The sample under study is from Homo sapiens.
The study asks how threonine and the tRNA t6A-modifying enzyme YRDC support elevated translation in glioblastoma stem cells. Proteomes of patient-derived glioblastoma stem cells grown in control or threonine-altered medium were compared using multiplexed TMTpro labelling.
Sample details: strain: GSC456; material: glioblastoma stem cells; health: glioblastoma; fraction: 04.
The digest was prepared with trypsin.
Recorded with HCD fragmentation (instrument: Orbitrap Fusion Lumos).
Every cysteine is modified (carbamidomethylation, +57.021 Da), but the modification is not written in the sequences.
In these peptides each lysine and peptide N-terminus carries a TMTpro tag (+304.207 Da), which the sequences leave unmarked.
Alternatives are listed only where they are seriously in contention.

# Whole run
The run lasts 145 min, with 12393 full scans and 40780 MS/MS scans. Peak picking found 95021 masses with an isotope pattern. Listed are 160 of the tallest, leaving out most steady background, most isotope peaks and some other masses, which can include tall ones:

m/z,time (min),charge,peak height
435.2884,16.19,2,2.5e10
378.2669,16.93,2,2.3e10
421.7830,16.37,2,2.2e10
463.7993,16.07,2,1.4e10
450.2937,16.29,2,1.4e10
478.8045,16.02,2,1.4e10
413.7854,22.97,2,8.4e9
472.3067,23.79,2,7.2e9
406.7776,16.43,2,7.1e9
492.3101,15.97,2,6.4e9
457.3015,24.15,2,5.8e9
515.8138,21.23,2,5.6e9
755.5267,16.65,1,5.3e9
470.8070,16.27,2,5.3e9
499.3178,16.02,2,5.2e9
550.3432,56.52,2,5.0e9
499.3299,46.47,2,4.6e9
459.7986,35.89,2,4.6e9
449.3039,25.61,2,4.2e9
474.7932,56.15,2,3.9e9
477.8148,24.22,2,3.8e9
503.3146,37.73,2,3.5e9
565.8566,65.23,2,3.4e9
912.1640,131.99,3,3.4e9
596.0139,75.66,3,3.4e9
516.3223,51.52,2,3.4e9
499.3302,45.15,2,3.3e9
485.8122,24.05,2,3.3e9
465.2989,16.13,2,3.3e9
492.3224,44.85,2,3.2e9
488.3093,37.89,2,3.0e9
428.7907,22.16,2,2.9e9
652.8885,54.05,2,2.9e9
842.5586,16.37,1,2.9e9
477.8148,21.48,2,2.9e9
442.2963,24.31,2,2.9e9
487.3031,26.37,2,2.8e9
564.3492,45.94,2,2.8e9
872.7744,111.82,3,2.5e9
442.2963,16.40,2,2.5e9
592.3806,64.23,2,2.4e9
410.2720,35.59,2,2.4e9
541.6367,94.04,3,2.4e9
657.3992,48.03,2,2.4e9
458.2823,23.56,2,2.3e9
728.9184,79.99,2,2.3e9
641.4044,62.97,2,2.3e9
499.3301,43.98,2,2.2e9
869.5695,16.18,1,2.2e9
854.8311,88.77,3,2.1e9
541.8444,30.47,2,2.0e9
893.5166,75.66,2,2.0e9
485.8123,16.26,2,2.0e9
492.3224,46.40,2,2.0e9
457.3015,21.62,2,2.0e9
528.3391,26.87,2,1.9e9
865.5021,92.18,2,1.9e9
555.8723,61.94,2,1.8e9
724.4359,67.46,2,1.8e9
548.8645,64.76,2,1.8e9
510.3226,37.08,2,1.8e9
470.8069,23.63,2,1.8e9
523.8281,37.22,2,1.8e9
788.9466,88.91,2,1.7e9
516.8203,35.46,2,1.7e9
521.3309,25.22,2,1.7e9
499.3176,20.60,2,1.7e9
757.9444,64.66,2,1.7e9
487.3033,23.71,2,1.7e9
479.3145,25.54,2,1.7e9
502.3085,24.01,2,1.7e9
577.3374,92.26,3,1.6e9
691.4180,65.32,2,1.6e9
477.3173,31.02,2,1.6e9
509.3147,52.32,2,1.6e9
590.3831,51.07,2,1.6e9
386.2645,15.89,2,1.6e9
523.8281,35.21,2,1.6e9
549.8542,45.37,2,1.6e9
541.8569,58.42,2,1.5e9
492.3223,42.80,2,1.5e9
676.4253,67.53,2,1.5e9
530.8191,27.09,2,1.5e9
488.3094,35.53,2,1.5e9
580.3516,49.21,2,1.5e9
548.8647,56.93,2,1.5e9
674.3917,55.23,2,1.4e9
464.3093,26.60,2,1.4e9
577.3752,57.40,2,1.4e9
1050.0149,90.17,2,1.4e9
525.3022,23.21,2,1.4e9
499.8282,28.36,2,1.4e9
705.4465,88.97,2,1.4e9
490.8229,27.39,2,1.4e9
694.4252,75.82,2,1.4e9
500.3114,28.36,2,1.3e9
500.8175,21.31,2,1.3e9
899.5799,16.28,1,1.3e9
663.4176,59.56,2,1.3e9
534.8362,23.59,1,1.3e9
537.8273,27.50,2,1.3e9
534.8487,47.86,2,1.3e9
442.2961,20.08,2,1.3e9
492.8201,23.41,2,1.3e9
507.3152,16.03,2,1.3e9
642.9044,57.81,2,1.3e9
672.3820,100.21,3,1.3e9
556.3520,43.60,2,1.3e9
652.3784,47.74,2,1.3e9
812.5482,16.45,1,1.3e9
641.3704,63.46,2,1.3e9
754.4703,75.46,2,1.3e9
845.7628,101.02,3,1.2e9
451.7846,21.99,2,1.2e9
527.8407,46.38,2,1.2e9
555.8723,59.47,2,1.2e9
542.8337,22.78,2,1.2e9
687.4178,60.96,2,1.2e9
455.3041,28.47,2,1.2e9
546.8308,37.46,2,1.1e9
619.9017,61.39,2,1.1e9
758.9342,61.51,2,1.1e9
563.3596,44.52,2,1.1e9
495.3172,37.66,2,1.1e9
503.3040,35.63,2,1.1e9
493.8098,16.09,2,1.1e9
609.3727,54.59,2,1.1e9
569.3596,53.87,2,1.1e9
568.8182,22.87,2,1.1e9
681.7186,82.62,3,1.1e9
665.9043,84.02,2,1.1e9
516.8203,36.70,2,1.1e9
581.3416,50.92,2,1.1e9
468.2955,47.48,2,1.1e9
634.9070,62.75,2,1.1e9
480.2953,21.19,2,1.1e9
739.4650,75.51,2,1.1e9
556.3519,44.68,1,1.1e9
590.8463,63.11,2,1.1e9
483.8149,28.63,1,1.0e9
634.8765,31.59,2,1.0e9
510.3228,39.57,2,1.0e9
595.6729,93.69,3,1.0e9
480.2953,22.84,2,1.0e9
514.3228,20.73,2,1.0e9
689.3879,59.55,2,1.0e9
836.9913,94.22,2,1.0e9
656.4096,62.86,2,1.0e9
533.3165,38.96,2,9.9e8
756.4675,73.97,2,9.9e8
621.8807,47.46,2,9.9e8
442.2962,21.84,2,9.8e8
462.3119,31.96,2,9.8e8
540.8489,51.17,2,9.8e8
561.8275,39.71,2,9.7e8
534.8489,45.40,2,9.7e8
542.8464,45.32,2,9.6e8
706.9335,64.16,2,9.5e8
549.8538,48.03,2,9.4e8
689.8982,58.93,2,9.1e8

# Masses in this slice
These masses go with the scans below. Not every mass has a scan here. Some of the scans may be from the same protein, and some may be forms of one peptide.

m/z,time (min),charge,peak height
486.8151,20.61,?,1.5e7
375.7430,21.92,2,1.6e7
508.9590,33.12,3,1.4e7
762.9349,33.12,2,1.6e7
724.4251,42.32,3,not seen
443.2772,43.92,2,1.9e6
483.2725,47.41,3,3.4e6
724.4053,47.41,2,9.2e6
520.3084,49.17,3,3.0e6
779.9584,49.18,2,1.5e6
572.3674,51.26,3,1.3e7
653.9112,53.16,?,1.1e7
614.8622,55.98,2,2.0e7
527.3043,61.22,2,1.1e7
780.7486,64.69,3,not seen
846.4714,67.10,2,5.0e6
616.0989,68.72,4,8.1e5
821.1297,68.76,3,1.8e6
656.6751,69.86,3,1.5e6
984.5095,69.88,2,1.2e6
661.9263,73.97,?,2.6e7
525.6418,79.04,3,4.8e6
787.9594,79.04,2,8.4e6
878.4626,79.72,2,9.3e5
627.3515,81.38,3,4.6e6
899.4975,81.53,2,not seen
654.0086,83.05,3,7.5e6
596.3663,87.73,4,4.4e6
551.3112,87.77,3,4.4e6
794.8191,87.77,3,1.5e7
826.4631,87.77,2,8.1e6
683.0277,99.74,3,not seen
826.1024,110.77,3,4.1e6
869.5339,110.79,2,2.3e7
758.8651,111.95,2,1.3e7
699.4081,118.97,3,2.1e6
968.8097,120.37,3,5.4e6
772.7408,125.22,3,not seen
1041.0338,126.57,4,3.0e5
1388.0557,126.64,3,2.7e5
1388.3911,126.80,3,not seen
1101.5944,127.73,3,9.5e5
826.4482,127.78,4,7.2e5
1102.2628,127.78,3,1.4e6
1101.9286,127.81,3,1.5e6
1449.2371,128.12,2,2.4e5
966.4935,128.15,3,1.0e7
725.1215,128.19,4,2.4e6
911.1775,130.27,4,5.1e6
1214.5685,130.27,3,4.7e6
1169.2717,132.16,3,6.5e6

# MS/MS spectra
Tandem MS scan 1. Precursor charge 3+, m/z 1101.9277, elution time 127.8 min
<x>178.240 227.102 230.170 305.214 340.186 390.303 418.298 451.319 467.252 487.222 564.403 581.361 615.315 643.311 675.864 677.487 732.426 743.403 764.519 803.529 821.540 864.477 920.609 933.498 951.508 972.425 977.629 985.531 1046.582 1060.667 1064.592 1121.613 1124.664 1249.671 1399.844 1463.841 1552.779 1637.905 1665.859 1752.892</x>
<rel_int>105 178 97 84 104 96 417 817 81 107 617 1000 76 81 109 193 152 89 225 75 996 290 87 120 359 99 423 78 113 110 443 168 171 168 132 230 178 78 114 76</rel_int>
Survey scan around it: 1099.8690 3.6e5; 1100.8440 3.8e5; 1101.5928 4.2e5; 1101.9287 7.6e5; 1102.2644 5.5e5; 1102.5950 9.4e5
Matched peaks: 227.102 is int(PE) | 305.214 is intact tag | 340.186 is int(PEL) | 390.303 is a1 | 418.298 is b1 | 451.319 is y1 | 487.222 is int(PELM(+15.99)) | 564.403 is y2 | 581.361 is b2 | 643.311 is int(PELM(+15.99)GV) | 677.487 is y3 | 732.426 is y11++ | 764.519 is y4 | 803.529 is y5-H2O | 821.540 is y5 | 864.477 is b5 | 920.609 is y6 | 951.508 is b6 | 977.629 is y7 | 1046.582 is b7-H2O | 1060.667 is y8-CH4SO | 1064.592 is b7 | 1121.613 is b8 | 1124.664 is y8 | 1249.671 is b9 | 1399.844 is y11-CH4SO | 1463.841 is y11 | 1552.779 is b12 | 1637.905 is y13 | 1665.859 is b13 | 1752.892 is b14
Possible peptides:
1. LYPGESIGQTSDISSPELM(+15.99)GVGSLLK as its M+1 isotope - 0.99

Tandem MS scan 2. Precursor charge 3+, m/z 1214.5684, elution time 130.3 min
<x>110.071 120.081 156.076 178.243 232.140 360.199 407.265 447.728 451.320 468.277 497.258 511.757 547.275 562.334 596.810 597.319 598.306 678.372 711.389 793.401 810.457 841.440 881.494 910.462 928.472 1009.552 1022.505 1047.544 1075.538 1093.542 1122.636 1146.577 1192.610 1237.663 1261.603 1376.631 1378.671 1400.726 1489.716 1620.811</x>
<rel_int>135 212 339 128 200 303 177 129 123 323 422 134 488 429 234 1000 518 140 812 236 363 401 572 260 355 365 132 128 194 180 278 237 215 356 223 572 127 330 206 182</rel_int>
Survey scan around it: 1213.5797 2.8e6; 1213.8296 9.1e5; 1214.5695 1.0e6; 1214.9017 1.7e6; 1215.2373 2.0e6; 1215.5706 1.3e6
Matched peaks: 110.071 is imm(H) | 120.081 is imm(F) | 232.140 is y2 | 360.199 is y3 | 468.277 is b1 | 497.258 is y4 | 597.319 is b2 | 598.306 is y5 | 711.389 is y6 | 810.457 is y7 | 841.440 is b4 | 881.494 is y8 | 910.462 is b5-H2O | 928.472 is b5 | 1009.552 is y9 | 1047.544 is a6 | 1075.538 is b6 | 1122.636 is y10 | 1146.577 is b7 | 1237.663 is y11 | 1261.603 is b8 | 1376.631 is b9 | 1400.726 is y12 | 1489.716 is b10 | 1620.811 is y14
Possible peptides:
1. YEPFSFADDIGSNNCGYYDLQAVLTHQGR - 0.99

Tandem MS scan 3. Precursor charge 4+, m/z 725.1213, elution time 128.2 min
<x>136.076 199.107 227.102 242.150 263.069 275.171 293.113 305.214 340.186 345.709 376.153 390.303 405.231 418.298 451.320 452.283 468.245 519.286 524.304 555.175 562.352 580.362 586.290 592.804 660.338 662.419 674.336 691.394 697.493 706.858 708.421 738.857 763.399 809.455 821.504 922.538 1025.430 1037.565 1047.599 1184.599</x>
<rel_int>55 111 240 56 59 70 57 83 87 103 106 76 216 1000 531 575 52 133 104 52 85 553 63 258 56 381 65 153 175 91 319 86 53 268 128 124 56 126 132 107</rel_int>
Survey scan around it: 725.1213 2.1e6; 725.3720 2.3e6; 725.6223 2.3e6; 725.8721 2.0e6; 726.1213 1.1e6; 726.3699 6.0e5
Matched peaks: 136.076 is imm(Y) | 199.107 is int(TP) | 227.102 is int(PE) | 242.150 is int(LQ) | 263.069 is int(DM(+15.99)) | 293.113 is int(YE) | 305.214 is intact tag | 340.186 is int(PEL) | 345.709 is y3-H2O++ | 376.153 is int(M(+15.99)LD) | 451.320 is y1 | 452.283 is b1 | 468.245 is int(PELQ) | 524.304 is y6++ | 555.175 is int(DM(+15.99)YE) | 562.352 is y2-H2O | 580.362 is y2 | 586.290 is int(PLM(+15.99)LD) | 662.419 is b3 | 691.394 is y3-NH3 | 708.421 is y3 | 809.455 is b4 | 821.504 is y4 | 922.538 is b5 | 1037.565 is b6 | 1047.599 is y6 | 1184.599 is b7
Possible peptides:
1. FPLM(+15.99)LDM(+15.99)YELCTPELQEK - 0.99

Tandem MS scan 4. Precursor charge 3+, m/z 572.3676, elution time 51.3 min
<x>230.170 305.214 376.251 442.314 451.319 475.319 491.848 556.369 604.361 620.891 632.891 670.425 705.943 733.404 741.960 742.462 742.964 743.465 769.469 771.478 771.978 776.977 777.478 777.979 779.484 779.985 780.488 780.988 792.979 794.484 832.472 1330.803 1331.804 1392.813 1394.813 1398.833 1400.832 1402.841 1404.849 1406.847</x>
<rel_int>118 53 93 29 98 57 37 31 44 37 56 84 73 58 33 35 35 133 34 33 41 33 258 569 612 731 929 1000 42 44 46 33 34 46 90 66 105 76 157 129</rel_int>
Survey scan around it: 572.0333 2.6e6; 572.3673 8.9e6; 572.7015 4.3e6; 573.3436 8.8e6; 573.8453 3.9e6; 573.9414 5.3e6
Matched peaks: 305.214 is intact tag | 376.251 is b1 | 442.314 is y2++ | 451.319 is y1 | 475.319 is b2 | 491.848 is y3++ | 556.369 is y4++ | 604.361 is b3 | 620.891 is y5++ | 632.891 is b6++ | 670.425 is y6++ | 733.404 is b4 | 832.472 is b5
Possible peptides:
1. AVEEVKK - 0.90

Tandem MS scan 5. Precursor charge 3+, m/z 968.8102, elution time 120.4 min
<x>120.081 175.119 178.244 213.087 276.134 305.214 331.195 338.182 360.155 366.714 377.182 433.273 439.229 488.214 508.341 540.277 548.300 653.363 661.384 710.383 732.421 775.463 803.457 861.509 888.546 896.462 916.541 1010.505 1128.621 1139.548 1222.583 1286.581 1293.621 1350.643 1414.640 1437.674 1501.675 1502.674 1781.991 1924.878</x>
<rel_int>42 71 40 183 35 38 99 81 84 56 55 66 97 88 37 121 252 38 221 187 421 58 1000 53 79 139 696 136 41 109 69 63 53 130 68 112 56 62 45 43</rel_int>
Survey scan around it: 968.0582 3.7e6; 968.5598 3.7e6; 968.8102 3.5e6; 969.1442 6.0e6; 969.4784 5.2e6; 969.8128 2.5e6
Matched peaks: 120.081 is imm(F) | 175.119 is y1 | 213.087 is int(PD) | 276.134 is int(FQ) | 305.214 is intact tag | 338.182 is y2 | 360.155 is int(PDF) | 433.273 is b1 | 439.229 is y3 | 488.214 is int(PDFQ) | 540.277 is y4 | 548.300 is b2 | 653.363 is y5 | 661.384 is b3 | 710.383 is y6 | 732.421 is b4 | 775.463 is a5 | 803.457 is b5 | 888.546 is a6 | 896.462 is y7 | 916.541 is b6 | 1010.505 is y8 | 1128.621 is b8 | 1139.548 is y9 | 1222.583 is y10-CH4SO | 1286.581 is y10 | 1293.621 is y11-CH4SO | 1350.643 is y12-CH4SO | 1414.640 is y12 | 1437.674 is y13-CH4SO | 1501.675 is y13 | 1502.674 is y13 isotope | 1924.878 is y17-CH4SO
Possible peptides:
1. QDLAAIPDFQSGAM(+15.99)ENWGLTTYR - 0.99

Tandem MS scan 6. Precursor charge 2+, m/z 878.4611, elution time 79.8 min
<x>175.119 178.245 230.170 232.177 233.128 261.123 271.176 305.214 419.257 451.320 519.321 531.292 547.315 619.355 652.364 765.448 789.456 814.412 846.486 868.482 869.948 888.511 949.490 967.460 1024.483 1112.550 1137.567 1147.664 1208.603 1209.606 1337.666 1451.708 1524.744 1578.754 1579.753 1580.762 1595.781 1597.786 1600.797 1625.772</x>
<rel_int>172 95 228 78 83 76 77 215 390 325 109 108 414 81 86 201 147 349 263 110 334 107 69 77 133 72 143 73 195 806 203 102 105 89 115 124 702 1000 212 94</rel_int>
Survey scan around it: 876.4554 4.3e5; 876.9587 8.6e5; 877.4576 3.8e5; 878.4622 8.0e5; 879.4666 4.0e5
Matched peaks: 175.119 is y1 | 233.128 is int(PY-CO) | 261.123 is int(PY) | 271.176 is y2-NH3 | 305.214 is intact tag | 419.257 is b1 | 519.321 is a2 | 531.292 is y4-NH3 | 547.315 is b2 | 619.355 is y5 | 789.456 is y7 | 869.948 is p-NH3++ | 949.490 is y8 | 967.460 is b5 | 1024.483 is b6 | 1112.550 is y9 | 1137.567 is b7 | 1208.603 is b8 | 1209.606 is y10 | 1337.666 is y11
Possible peptides:
1. NQPYCGIAPYIR - 0.99

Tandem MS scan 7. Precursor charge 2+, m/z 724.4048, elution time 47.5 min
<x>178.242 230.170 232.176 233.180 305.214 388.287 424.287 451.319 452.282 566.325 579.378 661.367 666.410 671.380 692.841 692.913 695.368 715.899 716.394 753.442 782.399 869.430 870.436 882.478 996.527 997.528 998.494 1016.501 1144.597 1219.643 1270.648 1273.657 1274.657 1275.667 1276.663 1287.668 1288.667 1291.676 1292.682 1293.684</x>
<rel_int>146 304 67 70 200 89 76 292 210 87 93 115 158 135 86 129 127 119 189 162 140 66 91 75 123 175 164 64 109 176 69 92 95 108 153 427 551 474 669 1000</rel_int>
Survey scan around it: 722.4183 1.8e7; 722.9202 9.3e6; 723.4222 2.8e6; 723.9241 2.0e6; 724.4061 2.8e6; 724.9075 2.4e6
Matched peaks: 305.214 is intact tag | 424.287 is a1 | 451.319 is y1 | 452.282 is b1 | 566.325 is b2 | 579.378 is y2 | 666.410 is y3 | 695.368 is b3 | 753.442 is y4 | 782.399 is b4 | 869.430 is b5 | 882.478 is y5 | 996.527 is y6
Possible peptides:
1. FNESSQK - 0.99

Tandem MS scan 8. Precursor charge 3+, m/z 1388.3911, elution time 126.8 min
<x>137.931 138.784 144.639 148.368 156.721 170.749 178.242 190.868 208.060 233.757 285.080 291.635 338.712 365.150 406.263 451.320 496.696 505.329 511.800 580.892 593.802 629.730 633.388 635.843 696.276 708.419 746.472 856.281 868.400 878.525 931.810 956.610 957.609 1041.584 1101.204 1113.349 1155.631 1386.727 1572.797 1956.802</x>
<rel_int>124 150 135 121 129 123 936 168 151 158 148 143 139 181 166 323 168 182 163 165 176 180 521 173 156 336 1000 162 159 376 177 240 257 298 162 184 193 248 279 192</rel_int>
Matched peaks: 406.263 is b1 | 451.320 is y1 | 505.329 is b2 | 633.388 is b3 | 708.419 is y3 | 746.472 is b4 | 878.525 is y5 | 956.610 is b6 | 957.609 is b6 isotope | 1041.584 is y6 | 1155.631 is y7
Possible peptides:
1. TVQIPITSENSTVGLSNTDVASAWTENYGLQEK as its M+2 isotope - 0.90

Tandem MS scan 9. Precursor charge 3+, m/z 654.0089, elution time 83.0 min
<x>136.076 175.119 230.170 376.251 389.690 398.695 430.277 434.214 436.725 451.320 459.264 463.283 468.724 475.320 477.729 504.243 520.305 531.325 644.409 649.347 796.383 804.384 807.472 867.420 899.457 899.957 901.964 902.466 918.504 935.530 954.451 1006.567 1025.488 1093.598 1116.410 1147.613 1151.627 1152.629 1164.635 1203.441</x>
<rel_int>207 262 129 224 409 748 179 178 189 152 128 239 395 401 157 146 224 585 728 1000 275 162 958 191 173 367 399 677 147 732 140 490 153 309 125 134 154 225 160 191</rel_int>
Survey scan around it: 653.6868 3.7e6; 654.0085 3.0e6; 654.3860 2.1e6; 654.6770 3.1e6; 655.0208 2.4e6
Matched peaks: 136.076 is imm(Y) | 175.119 is y1 | 376.251 is b1 | 430.277 is y4 | 459.264 is y8-H2O++ | 463.283 is b2 | 520.305 is b3 | 531.325 is y5 | 644.409 is y6 | 649.347 is b4 | 796.383 is b5 | 807.472 is y7 | 867.420 is b6 | 918.504 is y8-NH3 | 935.530 is y8 | 954.451 is b7 | 1006.567 is y9 | 1025.488 is b8 | 1093.598 is y10 | 1147.613 is y11-NH3 | 1164.635 is y11
Possible peptides:
1. ASGEM(+15.99)ASAQYITAALR - 0.99

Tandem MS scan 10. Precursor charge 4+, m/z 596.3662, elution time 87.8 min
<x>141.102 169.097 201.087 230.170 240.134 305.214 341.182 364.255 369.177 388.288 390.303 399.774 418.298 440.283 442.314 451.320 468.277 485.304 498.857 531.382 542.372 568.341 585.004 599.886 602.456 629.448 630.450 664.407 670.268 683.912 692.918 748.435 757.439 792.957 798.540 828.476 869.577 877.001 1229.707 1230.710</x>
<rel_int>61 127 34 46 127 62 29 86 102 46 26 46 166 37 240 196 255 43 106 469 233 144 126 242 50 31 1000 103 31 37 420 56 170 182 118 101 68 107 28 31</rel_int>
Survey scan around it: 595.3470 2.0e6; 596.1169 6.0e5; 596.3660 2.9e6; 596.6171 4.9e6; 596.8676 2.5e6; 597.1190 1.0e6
Matched peaks: 141.102 is int(PA-CO) | 169.097 is int(PA) | 201.087 is int(AE) | 240.134 is int(PAA) | 305.214 is intact tag | 369.177 is int(PAAE) | 390.303 is a1 | 418.298 is b1 | 442.314 is y2++ | 451.320 is y1 | 498.857 is y3++ | 531.382 is b2 | 542.372 is y4++ | 585.004 is y11+++ | 599.886 is y5++ | 602.456 is a3 | 630.450 is b3 | 664.407 is y6++ | 683.912 is y7-H2O++ | 692.918 is y7++ | 748.435 is y8-H2O++ | 757.439 is y8++ | 792.957 is y9++ | 798.540 is b5 | 828.476 is y10++ | 869.577 is b6 | 877.001 is y11++
Possible peptides:
1. LLVPAAEGEDSLKK - 0.99

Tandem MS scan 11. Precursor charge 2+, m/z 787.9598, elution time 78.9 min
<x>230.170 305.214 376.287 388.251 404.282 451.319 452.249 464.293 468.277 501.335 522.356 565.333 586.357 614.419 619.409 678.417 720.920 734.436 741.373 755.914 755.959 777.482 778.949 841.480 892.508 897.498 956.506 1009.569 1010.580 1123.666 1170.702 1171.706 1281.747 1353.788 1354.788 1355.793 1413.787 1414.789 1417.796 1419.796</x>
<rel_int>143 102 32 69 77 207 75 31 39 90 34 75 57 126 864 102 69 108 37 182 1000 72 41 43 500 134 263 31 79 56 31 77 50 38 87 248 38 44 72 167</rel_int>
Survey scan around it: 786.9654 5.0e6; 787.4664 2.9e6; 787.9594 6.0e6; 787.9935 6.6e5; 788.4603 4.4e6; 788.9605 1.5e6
Matched peaks: 305.214 is intact tag | 451.319 is y1 | 452.249 is b1 | 501.335 is b2-CH4SO | 522.356 is y2 | 565.333 is b2 | 614.419 is b3-CH4SO | 619.409 is y3 | 678.417 is b3 | 734.436 is y4 | 755.959 is p-CH4SO++ | 777.482 is b4-CH4SO | 778.949 is p-H2O++ | 841.480 is b4 | 892.508 is b5-CH4SO | 897.498 is y5 | 956.506 is b5 | 1010.580 is y6 | 1123.666 is y7
Possible peptides:
1. M(+15.99)LIYDPAK - 0.99

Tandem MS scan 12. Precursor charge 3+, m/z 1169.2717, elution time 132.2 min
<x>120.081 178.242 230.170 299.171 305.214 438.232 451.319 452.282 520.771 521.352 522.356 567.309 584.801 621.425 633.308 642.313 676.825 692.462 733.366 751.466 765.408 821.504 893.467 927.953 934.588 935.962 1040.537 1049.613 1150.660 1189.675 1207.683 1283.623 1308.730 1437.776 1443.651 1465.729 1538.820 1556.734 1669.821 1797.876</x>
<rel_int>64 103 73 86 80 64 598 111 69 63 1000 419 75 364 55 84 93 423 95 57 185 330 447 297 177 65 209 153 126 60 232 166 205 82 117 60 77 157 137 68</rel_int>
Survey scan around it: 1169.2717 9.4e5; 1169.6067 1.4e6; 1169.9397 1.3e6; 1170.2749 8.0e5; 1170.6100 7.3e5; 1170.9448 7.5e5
Matched peaks: 120.081 is imm(F) | 299.171 is int(IQG) | 305.214 is intact tag | 451.319 is y1 | 452.282 is b1 | 522.356 is y2 | 567.309 is b2 | 621.425 is y3 | 692.462 is y4 | 765.408 is b4 | 821.504 is y5 | 893.467 is b5 | 934.588 is y6 | 1040.537 is b6 | 1049.613 is y7 | 1150.660 is y8 | 1189.675 is y9-H2O | 1207.683 is y9 | 1283.623 is b8 | 1308.730 is y10 | 1437.776 is y11 | 1443.651 is b9 | 1538.820 is y12 | 1556.734 is b10 | 1669.821 is b11 | 1797.876 is b12
Possible peptides:
1. FDPTQFQDCIIQGLTETGTDLEAVAK - 0.99

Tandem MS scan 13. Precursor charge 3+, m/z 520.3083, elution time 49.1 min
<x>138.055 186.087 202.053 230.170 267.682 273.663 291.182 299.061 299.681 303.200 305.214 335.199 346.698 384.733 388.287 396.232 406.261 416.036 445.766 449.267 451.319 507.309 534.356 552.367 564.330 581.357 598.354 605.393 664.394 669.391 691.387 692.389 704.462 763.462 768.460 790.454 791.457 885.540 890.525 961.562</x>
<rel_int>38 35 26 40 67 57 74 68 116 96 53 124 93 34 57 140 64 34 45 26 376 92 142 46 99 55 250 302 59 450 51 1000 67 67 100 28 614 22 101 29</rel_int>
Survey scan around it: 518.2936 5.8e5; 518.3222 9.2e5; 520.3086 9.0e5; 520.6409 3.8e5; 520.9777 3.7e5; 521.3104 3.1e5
Matched peaks: 186.087 is int(GQ) | 267.682 is y2-CH4SO++ | 299.681 is y2++ | 303.200 is y3-CH4SO++ | 305.214 is intact tag | 335.199 is y3++ | 384.733 is y4++ | 406.261 is b1 | 451.319 is y1 | 507.309 is b2 | 534.356 is y2-CH4SO | 564.330 is b3 | 598.354 is y2 | 605.393 is y3-CH4SO | 664.394 is a4 | 669.391 is y3 | 692.389 is b4 | 704.462 is y4-CH4SO | 763.462 is a5 | 768.460 is y4 | 791.457 is b5 | 890.525 is b6 | 961.562 is b7
Possible peptides:
1. TTGQVVAM(+15.99)K - 0.99

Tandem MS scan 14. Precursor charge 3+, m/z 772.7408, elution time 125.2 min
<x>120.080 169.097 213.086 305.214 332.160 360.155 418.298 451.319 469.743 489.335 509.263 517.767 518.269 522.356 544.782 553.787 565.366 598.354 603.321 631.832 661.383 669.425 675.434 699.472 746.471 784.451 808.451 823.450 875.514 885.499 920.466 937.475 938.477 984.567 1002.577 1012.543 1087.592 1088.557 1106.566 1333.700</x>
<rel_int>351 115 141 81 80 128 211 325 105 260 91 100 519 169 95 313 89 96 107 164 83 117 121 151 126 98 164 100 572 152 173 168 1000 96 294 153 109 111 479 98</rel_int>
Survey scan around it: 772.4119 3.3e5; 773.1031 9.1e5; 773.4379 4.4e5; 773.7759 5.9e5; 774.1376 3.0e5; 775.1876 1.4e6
Matched peaks: 120.080 is imm(F) | 305.214 is intact tag | 418.298 is b1 | 451.319 is y1 | 598.354 is y2 | 661.383 is b3 | 808.451 is b4 | 1012.543 is b6
Possible peptides:
1. IDQFFGVEFETTM(+15.99)K - 0.80

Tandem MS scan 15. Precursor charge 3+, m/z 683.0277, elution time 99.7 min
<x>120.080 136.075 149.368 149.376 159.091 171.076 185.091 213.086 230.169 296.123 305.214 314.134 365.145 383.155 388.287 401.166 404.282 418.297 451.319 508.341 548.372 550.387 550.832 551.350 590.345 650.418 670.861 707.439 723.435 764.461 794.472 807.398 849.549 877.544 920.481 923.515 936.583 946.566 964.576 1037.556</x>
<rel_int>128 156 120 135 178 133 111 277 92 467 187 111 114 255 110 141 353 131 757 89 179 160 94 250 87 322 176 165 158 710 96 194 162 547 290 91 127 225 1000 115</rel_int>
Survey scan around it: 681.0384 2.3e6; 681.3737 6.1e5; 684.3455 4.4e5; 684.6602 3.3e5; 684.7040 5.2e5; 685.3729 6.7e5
Matched peaks: 159.091 is imm(W) | 305.214 is intact tag | 451.319 is y1 | 550.387 is y2 | 590.345 is b3 | 807.398 is b5 | 920.481 is b6
Possible peptides:
1. DGLCGLWNEM(+15.99)VK as its M+1 isotope - 0.60
2. DGLCGLW(+15.99)NEMVK as its M+1 isotope - 0.20
The site of the modification is ambiguous.

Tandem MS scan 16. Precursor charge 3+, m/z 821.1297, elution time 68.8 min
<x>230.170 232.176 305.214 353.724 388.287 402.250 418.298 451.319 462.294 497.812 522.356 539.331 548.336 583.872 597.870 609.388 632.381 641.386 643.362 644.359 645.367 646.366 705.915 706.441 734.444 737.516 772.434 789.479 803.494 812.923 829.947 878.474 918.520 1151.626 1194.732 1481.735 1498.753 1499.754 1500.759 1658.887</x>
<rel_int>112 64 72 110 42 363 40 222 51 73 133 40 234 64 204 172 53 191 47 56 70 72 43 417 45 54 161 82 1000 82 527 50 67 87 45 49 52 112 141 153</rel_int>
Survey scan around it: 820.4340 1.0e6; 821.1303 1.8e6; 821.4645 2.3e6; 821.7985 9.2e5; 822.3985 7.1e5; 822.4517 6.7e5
Matched peaks: 305.214 is intact tag | 353.724 is y4++ | 402.250 is y5++ | 451.319 is y1 | 462.294 is b3++ | 497.812 is b4++ | 522.356 is y2 | 539.331 is b5-H2O++ | 548.336 is b5++ | 597.870 is b6++ | 609.388 is y3 | 632.381 is b7-H2O++ | 641.386 is b7++ | 705.915 is b8-H2O++ | 706.441 is y4 | 737.516 is b1 | 772.434 is b9++ | 803.494 is y5 | 829.947 is b10++ | 878.474 is b11++ | 918.520 is y6 | 1194.732 is b6 | 1658.887 is b10
Possible peptides:
1. KGEATVSFDDPPSAK - 0.99

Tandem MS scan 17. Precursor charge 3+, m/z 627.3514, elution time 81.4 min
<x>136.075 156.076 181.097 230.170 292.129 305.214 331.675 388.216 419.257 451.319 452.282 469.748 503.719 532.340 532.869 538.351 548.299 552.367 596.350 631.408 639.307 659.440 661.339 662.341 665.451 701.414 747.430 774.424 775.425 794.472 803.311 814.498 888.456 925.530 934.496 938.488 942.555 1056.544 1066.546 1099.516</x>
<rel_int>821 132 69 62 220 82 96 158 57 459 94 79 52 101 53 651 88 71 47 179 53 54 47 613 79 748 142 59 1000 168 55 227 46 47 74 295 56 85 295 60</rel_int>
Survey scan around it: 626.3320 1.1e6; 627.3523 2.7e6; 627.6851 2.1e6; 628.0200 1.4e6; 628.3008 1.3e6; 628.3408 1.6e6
Matched peaks: 136.075 is imm(Y) | 292.129 is int(YQ) | 305.214 is intact tag | 419.257 is b1 | 451.319 is y1 | 538.351 is y2 | 548.299 is b2 | 662.341 is b3 | 701.414 is y3 | 747.430 is a4 | 775.425 is b4 | 814.498 is y4 | 925.530 is y5-NH3 | 938.488 is b5 | 942.555 is y5 | 1066.546 is b6
Possible peptides:
1. NENIYQIYSK - 0.99

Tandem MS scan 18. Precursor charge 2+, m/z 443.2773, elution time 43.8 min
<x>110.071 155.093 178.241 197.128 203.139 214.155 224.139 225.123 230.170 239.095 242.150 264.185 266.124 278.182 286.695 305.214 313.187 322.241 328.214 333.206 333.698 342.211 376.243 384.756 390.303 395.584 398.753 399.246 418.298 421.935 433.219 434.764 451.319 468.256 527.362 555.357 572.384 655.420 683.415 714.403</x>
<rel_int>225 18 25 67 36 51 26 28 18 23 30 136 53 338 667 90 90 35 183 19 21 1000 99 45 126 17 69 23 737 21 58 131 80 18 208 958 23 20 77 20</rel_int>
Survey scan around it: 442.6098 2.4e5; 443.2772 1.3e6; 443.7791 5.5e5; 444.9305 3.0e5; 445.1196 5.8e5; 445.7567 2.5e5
Matched peaks: nothing assigned
Possible peptides: no confident match

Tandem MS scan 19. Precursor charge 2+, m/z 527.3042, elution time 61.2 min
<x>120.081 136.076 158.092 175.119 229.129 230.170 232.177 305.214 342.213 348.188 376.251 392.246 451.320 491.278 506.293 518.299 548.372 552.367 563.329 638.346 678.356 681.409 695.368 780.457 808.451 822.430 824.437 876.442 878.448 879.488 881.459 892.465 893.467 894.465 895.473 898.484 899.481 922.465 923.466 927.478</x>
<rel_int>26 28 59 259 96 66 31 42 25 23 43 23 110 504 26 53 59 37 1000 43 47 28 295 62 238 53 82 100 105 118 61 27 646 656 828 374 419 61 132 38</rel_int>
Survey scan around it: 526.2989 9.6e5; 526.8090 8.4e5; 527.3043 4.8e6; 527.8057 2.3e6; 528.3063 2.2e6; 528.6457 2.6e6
Matched peaks: 120.081 is imm(F) | 158.092 is y1-NH3 | 175.119 is y1 | 229.129 is y2-NH3 | 305.214 is intact tag | 342.213 is y3-NH3 | 376.251 is b1 | 491.278 is b2 | 518.299 is p-H2O++ | 563.329 is y5 | 638.346 is b3 | 678.356 is y6 | 695.368 is b4 | 780.457 is a5 | 808.451 is b5 | 879.488 is b6
Possible peptides:
1. ADFGLAR - 0.99

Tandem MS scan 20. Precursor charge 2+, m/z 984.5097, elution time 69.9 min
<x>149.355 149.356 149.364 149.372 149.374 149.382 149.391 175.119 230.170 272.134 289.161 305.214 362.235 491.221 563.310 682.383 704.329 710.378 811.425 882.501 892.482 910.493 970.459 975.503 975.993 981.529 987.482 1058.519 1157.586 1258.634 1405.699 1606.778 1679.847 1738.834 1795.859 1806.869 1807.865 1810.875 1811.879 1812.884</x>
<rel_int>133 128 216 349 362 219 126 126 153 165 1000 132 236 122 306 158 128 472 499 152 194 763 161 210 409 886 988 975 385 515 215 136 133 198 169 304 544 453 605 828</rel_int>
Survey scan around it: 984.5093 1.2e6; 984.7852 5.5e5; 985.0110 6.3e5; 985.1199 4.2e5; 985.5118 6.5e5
Matched peaks: 175.119 is y1 | 272.134 is y2-NH3 | 289.161 is y2 | 305.214 is intact tag | 362.235 is b1 | 491.221 is y4 | 563.310 is b3 | 682.383 is a4 | 704.329 is y6 | 710.378 is b4 | 811.425 is b5 | 882.501 is a6 | 892.482 is b6-H2O | 910.493 is b6 | 970.459 is y9-NH3 | 975.503 is p-H2O++ | 975.993 is p-NH3++ | 981.529 is b7 | 987.482 is y9 | 1058.519 is y10 | 1157.586 is y11 | 1258.634 is y12 | 1405.699 is y13 | 1606.778 is y15 | 1679.847 is b14
Possible peptides:
1. GSNFTVAPSVVNSDNR - 0.99

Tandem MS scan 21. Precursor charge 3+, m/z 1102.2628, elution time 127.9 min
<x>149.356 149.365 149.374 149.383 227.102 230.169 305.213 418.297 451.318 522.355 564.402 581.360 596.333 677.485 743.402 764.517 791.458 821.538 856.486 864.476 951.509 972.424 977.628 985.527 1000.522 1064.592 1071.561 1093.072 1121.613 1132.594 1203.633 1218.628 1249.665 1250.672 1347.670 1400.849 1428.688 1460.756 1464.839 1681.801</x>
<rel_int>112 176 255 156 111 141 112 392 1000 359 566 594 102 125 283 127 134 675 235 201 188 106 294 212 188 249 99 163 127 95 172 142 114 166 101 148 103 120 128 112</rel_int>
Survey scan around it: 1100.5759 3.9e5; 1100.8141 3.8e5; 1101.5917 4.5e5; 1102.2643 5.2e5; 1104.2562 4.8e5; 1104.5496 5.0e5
Matched peaks: 227.102 is int(PE) | 305.213 is intact tag | 418.297 is b1 | 451.318 is y1 | 564.402 is y2 | 581.360 is b2 | 677.485 is y3 | 764.517 is y4 | 821.538 is y5 | 864.476 is b5 | 951.509 is b6 | 977.628 is y7 | 1064.592 is b7 | 1121.613 is b8 | 1249.665 is b9 | 1250.672 is b9 isotope
Possible peptides:
1. LYPGESIGQTSDISSPELM(+15.99)GVGSLLK as its M+2 isotope - 0.98

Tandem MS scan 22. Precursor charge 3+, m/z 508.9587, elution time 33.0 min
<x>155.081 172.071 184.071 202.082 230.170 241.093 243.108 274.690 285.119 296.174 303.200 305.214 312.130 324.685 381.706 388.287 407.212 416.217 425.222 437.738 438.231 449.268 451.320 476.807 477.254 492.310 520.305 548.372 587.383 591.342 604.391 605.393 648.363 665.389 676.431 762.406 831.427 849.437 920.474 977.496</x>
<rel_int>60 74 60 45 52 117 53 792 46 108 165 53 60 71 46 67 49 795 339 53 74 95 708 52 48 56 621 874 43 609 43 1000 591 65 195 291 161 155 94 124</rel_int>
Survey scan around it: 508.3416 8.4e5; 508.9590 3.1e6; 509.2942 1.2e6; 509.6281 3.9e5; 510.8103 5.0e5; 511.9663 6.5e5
Matched peaks: 155.081 is int(GP) | 172.071 is int(GN) | 184.071 is int(NS-H2O) | 202.082 is int(NS) | 243.108 is int(AGN) | 274.690 is y2++ | 303.200 is y3++ | 305.214 is intact tag | 449.268 is b2 | 451.320 is y1 | 492.310 is a3 | 520.305 is b3 | 548.372 is y2 | 587.383 is y3-H2O | 591.342 is b4 | 605.393 is y3 | 648.363 is b5 | 676.431 is y4 | 762.406 is b6 | 831.427 is b7-H2O | 849.437 is b7 | 920.474 is b8 | 977.496 is b9
Possible peptides:
1. SGAAGNSAGPK - 0.99

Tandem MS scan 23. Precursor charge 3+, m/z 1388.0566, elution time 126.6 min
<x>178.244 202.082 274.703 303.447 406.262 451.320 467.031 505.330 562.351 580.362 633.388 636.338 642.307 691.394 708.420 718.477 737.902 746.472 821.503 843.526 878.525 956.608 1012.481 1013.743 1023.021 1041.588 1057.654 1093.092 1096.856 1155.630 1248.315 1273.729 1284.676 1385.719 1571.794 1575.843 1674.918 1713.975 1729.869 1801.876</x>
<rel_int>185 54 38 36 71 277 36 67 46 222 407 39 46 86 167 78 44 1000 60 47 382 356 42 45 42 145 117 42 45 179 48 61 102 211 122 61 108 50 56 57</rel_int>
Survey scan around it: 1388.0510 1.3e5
Matched peaks: 202.082 is int(NS) | 406.262 is b1 | 451.320 is y1 | 505.330 is b2 | 562.351 is y2-H2O | 580.362 is y2 | 633.388 is b3 | 642.307 is int(PITSEN) | 691.394 is y3-NH3 | 708.420 is y3 | 718.477 is a4 | 746.472 is b4 | 821.503 is y4 | 843.526 is b5 | 878.525 is y5 | 956.608 is b6 | 1041.588 is y6 | 1057.654 is b7 | 1155.630 is y7 | 1273.729 is b9 | 1284.676 is y8 | 1385.719 is y9 | 1571.794 is y10 | 1575.843 is b12 | 1674.918 is b13 | 1729.869 is y12
Possible peptides:
1. TVQIPITSENSTVGLSNTDVASAWTENYGLQEK as its M+1 isotope - 0.98

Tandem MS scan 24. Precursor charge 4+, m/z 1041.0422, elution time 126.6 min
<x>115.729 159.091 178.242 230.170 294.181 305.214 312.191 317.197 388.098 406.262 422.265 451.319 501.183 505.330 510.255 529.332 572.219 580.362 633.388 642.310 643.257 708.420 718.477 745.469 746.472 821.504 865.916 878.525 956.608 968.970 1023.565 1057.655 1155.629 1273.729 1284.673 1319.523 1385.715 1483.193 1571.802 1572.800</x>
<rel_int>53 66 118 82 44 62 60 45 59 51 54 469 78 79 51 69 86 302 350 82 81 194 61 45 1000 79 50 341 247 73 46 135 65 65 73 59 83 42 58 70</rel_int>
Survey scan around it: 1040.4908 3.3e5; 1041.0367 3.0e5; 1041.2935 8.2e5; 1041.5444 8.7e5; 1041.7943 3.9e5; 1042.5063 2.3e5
Matched peaks: 159.091 is imm(W) | 294.181 is int(PIT-H2O) | 305.214 is intact tag | 312.191 is int(PIT) | 406.262 is b1 | 451.319 is y1 | 505.330 is b2 | 580.362 is y2 | 633.388 is b3 | 642.310 is int(PITSEN) | 708.420 is y3 | 718.477 is a4 | 746.472 is b4 | 821.504 is y4 | 878.525 is y5 | 956.608 is b6 | 1057.655 is b7 | 1155.629 is y7 | 1273.729 is b9 | 1284.673 is y8 | 1385.715 is y9 | 1571.802 is y10 | 1572.800 is y10 isotope
Possible peptides:
1. TVQIPITSENSTVGLSNTDVASAWTENYGLQEK - 0.99

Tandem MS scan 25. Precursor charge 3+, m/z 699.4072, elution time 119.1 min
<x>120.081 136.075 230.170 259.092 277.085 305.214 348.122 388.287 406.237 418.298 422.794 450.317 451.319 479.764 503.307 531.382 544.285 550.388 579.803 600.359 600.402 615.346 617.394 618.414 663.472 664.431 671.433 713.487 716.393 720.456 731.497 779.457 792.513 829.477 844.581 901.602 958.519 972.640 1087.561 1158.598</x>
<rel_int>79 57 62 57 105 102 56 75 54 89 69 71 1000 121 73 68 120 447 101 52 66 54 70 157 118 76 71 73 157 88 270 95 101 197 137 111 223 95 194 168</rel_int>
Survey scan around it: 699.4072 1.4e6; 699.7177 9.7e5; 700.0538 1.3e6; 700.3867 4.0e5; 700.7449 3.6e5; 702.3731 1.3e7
Matched peaks: 259.092 is int(EE) | 305.214 is intact tag | 418.298 is b1 | 451.319 is y1 | 531.382 is b2 | 550.388 is y2 | 600.402 is b3-H2O | 618.414 is b3 | 664.431 is y3 | 713.487 is b4-H2O | 731.497 is b4 | 779.457 is y4 | 844.581 is b5 | 901.602 is b6 | 972.640 is b7
Possible peptides:
1. LLSILGASEEDNVK - 0.99

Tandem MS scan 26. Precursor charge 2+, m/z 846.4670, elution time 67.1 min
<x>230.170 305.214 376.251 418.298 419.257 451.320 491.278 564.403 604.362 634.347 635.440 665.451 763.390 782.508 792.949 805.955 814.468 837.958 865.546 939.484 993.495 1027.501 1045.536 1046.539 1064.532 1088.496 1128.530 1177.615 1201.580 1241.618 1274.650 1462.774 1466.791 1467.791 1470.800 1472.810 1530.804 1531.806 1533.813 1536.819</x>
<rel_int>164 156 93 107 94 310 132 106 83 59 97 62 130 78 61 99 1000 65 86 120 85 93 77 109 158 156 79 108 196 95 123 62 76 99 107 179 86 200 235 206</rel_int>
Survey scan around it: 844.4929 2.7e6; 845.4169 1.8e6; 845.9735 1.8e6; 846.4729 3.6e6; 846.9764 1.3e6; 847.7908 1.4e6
Matched peaks: 305.214 is intact tag | 419.257 is b1 | 451.320 is y1 | 564.403 is y2 | 634.347 is b3 | 635.440 is y3 | 763.390 is b4 | 782.508 is y4 | 814.468 is p-CH4SO++ | 837.958 is p-NH3++ | 865.546 is y5-CH4SO | 993.495 is b6-CH4SO | 1064.532 is b7-CH4SO | 1128.530 is b7 | 1177.615 is b8-CH4SO | 1241.618 is b8
Possible peptides:
1. NTNEM(+15.99)FAIK - 0.99

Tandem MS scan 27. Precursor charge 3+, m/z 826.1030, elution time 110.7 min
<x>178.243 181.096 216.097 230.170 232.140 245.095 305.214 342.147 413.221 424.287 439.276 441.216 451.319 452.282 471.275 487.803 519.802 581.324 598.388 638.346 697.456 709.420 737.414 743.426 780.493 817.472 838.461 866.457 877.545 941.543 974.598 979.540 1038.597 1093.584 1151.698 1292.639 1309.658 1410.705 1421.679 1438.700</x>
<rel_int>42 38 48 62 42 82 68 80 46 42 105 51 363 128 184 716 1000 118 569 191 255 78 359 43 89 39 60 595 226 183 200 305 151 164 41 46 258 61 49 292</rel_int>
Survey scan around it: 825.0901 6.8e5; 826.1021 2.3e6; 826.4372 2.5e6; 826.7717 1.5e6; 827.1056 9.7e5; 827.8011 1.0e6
Matched peaks: 216.097 is int(NT) | 245.095 is int(PM(+15.99)) | 305.214 is intact tag | 342.147 is int(PPM(+15.99)) | 424.287 is a1 | 439.276 is y5-CH4SO++ | 441.216 is int(PPM(+15.99)V) | 451.319 is y1 | 452.282 is b1 | 471.275 is y5++ | 487.803 is y6-CH4SO++ | 519.802 is y6++ | 581.324 is b2 | 598.388 is y2 | 638.346 is b3 | 697.456 is y3 | 709.420 is a4 | 737.414 is b4 | 780.493 is y4-CH4SO | 838.461 is a5 | 866.457 is b5 | 877.545 is y5-CH4SO | 941.543 is y5 | 974.598 is y6-CH4SO | 979.540 is b6 | 1038.597 is y6 | 1093.584 is b7 | 1292.639 is b9-NH3 | 1309.658 is b9 | 1410.705 is a10 | 1421.679 is b10-NH3 | 1438.700 is b10
Possible peptides:
1. FEGVELNTDEPPM(+15.99)VFK - 0.99

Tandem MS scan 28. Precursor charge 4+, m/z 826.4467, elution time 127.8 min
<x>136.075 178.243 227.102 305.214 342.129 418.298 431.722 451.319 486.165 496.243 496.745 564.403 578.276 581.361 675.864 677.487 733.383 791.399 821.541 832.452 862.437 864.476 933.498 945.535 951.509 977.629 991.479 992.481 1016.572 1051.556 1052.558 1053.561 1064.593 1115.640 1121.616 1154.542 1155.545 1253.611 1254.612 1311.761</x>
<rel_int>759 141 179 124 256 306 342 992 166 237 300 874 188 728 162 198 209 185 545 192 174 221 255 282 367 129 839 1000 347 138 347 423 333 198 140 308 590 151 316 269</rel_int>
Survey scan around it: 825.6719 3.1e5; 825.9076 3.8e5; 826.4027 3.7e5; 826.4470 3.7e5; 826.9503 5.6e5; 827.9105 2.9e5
Matched peaks: 136.075 is imm(Y) | 227.102 is int(PE) | 305.214 is intact tag | 418.298 is b1 | 451.319 is y1 | 564.403 is y2 | 581.361 is b2 | 677.487 is y3 | 821.541 is y5 | 864.476 is b5 | 951.509 is b6 | 977.629 is y7 | 1064.593 is b7 | 1121.616 is b8
Possible peptides:
1. LYPGESIGQTSDISSPELM(+15.99)GVGSLLK - 0.90

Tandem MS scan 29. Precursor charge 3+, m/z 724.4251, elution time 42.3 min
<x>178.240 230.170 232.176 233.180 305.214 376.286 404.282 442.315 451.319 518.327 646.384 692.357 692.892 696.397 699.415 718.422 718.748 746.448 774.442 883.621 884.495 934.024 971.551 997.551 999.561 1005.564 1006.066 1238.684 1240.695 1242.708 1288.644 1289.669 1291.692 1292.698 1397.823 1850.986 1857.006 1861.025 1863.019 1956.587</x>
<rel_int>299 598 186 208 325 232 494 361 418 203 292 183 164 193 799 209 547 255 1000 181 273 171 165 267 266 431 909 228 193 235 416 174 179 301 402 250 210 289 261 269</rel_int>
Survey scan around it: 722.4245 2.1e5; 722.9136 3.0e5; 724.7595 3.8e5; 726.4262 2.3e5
Matched peaks: 305.214 is intact tag | 376.286 is a1 | 404.282 is b1 | 442.315 is y2++ | 451.319 is y1 | 518.327 is b2 | 646.384 is b3 | 699.415 is y7++ | 718.422 is p-H2O+++ | 718.748 is p-NH3+++ | 746.448 is a4 | 774.442 is b4 | 883.621 is y2 | 884.495 is y10++ | 1288.644 is b9 | 1397.823 is y7
Possible peptides:
1. VNQQPNTSDKK - 0.99

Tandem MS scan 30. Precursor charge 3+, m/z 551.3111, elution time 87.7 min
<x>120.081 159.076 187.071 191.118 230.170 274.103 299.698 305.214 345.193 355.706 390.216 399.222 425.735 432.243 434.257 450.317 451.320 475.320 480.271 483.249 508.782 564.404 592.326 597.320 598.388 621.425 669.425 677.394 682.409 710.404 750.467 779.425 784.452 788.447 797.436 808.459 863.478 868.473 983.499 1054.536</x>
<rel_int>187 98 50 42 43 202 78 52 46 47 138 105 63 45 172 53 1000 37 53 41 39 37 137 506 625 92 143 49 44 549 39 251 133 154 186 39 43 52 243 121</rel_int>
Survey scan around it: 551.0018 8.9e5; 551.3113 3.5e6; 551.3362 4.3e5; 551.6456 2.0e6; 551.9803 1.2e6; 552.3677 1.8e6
Matched peaks: 120.081 is imm(F) | 159.076 is int(SA) | 187.071 is int(AD) | 274.103 is int(SAD) | 299.698 is y2++ | 305.214 is intact tag | 434.257 is b1 | 451.320 is y1 | 597.320 is b2 | 598.388 is y2 | 669.425 is y3 | 682.409 is a3 | 710.404 is b3 | 779.425 is b4-H2O | 784.452 is y4 | 797.436 is b4 | 868.473 is b5 | 983.499 is b6 | 1054.536 is b7
Possible peptides:
1. EYLSADAFK - 0.99

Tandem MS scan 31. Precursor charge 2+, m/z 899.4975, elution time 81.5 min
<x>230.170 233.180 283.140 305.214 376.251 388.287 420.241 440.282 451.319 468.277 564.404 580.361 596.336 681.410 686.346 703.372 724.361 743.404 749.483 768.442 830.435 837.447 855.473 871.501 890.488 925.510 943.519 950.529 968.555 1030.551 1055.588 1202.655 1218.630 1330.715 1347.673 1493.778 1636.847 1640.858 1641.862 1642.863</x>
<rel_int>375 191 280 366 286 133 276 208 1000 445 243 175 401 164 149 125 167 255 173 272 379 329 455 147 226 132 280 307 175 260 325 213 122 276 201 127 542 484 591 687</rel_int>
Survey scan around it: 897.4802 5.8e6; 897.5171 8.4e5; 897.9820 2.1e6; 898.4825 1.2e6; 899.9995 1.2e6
Matched peaks: 305.214 is intact tag | 440.282 is a1 | 451.319 is y1 | 468.277 is b1 | 580.361 is y2 | 596.336 is b2 | 681.410 is y3 | 743.404 is b3 | 768.442 is y4 | 830.435 is b4 | 855.473 is y5 | 890.488 is p-H2O++ | 925.510 is b5-H2O | 943.519 is b5 | 968.555 is y6 | 1030.551 is b6 | 1055.588 is y7 | 1202.655 is y8 | 1218.630 is b8 | 1330.715 is y9 | 1347.673 is b9
Possible peptides:
1. YQFSLSSTEK - 0.99

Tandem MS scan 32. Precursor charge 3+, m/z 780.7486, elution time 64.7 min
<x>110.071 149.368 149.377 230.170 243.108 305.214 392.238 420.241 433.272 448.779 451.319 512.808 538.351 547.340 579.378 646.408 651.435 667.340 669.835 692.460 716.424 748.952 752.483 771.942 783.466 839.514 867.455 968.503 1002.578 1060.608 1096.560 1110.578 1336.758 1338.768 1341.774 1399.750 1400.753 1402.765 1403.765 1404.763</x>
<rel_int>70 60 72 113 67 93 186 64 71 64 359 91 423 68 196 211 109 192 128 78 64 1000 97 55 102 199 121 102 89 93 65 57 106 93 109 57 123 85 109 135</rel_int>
Matched peaks: 305.214 is intact tag | 433.272 is b1 | 451.319 is y1 | 538.351 is y2 | 651.435 is y3 | 667.340 is b3 | 716.424 is b4-CH4SO | 752.483 is y4 | 839.514 is y5 | 867.455 is b5 | 968.503 is b6 | 1002.578 is y6 | 1096.560 is b7
Possible peptides:
1. QSM(+15.99)ISTQNQYSTLSK - 0.99

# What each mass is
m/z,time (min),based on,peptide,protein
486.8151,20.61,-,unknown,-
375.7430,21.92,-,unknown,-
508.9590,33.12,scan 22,SGAAGNSAGPK,NDRG1
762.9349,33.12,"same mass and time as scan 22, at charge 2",SGAAGNSAGPK,NDRG1
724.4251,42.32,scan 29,VNQQPNTSDKK,USP14
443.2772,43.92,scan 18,unknown,-
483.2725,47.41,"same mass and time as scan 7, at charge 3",FNESSQK,PKN2
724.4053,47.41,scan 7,FNESSQK,PKN2
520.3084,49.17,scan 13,TTGQVVAM(+15.99)K,CDK1
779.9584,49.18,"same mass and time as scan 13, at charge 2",TTGQVVAM(+15.99)K,CDK1
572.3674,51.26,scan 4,AVEEVKK,QKI
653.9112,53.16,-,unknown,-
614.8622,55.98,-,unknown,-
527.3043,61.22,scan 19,ADFGLAR,CDK1 (or a close relative)
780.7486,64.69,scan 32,QSM(+15.99)ISTQNQYSTLSK,PKN2
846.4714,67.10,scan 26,NTNEM(+15.99)FAIK,PKN2
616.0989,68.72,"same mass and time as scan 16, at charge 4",KGEATVSFDDPPSAK,FUS (or a close relative)
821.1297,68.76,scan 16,KGEATVSFDDPPSAK,FUS (or a close relative)
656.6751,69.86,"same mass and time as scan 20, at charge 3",GSNFTVAPSVVNSDNR,ARHGAP21
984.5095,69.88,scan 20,GSNFTVAPSVVNSDNR,ARHGAP21
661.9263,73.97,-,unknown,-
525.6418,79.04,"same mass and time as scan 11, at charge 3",M(+15.99)LIYDPAK,CDK1
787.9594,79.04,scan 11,M(+15.99)LIYDPAK,CDK1
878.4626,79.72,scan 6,NQPYCGIAPYIR,SNRNP70
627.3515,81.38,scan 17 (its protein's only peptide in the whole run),NENIYQIYSK,DPY19L4 (rests on one peptide)
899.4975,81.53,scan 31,YQFSLSSTEK,ERAP1
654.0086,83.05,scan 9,ASGEM(+15.99)ASAQYITAALR,USP14
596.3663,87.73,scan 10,LLVPAAEGEDSLKK,QKI
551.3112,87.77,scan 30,EYLSADAFK,ERAP1
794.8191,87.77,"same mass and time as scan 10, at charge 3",LLVPAAEGEDSLKK,QKI
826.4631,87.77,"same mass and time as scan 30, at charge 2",EYLSADAFK,ERAP1
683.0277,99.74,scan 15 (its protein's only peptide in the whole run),DGLCGLWNEM(+15.99)VK as its M+1 isotope (uncertain),"HERC2, if the peptide is right (rests on one peptide)"
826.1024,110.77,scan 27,FEGVELNTDEPPM(+15.99)VFK,USP14
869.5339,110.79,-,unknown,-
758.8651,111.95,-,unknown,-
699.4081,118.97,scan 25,LLSILGASEEDNVK,FLCN
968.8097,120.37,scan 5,QDLAAIPDFQSGAM(+15.99)ENWGLTTYR,ERAP1
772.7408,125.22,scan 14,IDQFFGVEFETTM(+15.99)K (uncertain),"USP14, if the peptide is right"
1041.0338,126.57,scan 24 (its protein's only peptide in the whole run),TVQIPITSENSTVGLSNTDVASAWTENYGLQEK,STXBP4 (rests on one peptide)
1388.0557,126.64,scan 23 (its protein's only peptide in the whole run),TVQIPITSENSTVGLSNTDVASAWTENYGLQEK as its M+1 isotope,STXBP4 (rests on one peptide)
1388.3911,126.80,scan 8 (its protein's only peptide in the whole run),TVQIPITSENSTVGLSNTDVASAWTENYGLQEK as its M+2 isotope,STXBP4 (rests on one peptide)
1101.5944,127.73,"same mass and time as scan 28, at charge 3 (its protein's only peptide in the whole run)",LYPGESIGQTSDISSPELM(+15.99)GVGSLLK,HERC2 (rests on one peptide)
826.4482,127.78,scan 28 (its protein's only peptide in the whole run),LYPGESIGQTSDISSPELM(+15.99)GVGSLLK,HERC2 (rests on one peptide)
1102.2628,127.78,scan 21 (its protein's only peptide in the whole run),LYPGESIGQTSDISSPELM(+15.99)GVGSLLK as its M+2 isotope,HERC2 (rests on one peptide)
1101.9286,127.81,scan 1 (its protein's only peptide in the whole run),LYPGESIGQTSDISSPELM(+15.99)GVGSLLK as its M+1 isotope,HERC2 (rests on one peptide)
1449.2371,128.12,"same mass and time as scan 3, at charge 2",FPLM(+15.99)LDM(+15.99)YELCTPELQEK,USP14
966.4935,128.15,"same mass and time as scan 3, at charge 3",FPLM(+15.99)LDM(+15.99)YELCTPELQEK,USP14
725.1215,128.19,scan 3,FPLM(+15.99)LDM(+15.99)YELCTPELQEK,USP14
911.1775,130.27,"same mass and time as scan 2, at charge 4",YEPFSFADDIGSNNCGYYDLQAVLTHQGR,USP14
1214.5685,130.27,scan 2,YEPFSFADDIGSNNCGYYDLQAVLTHQGR,USP14
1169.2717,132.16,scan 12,FDPTQFQDCIIQGLTETGTDLEAVAK,BZW1

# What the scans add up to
- Scans 2, 3, 9, 27 and 29: 5 peptides of Ubiquitin carboxyl-terminal hydrolase 14 (USP14, P54578). These scans cover residues 15-30, 142-157, 349-366, 382-392 and 401-429 of its 494 residues. Scan 14 may belong here too.
- Scans 4 and 10: 2 peptides of KH domain-containing RNA-binding protein QKI (QKI, Q96PU8). These scans cover residues 171-191 of its 341 residues.
- Scans 5, 30 and 31: 3 peptides of Endoplasmic reticulum aminopeptidase 1 (ERAP1, Q9NZ08). These scans cover residues 306-328, 450-458 and 789-798 of its 941 residues.
- Scans 7, 26 and 32: 3 peptides of Serine/threonine-protein kinase N2 (PKN2, Q16513). These scans cover residues 261-267, 309-323 and 678-686 of its 984 residues.
- Scans 11, 13 and 19: 3 peptides of Cyclin-dependent kinase 1 (CDK1, P06493). These scans cover residues 25-33, 145-151 and 267-274 of its 297 residues. 1 of the peptides could also come from a close relative.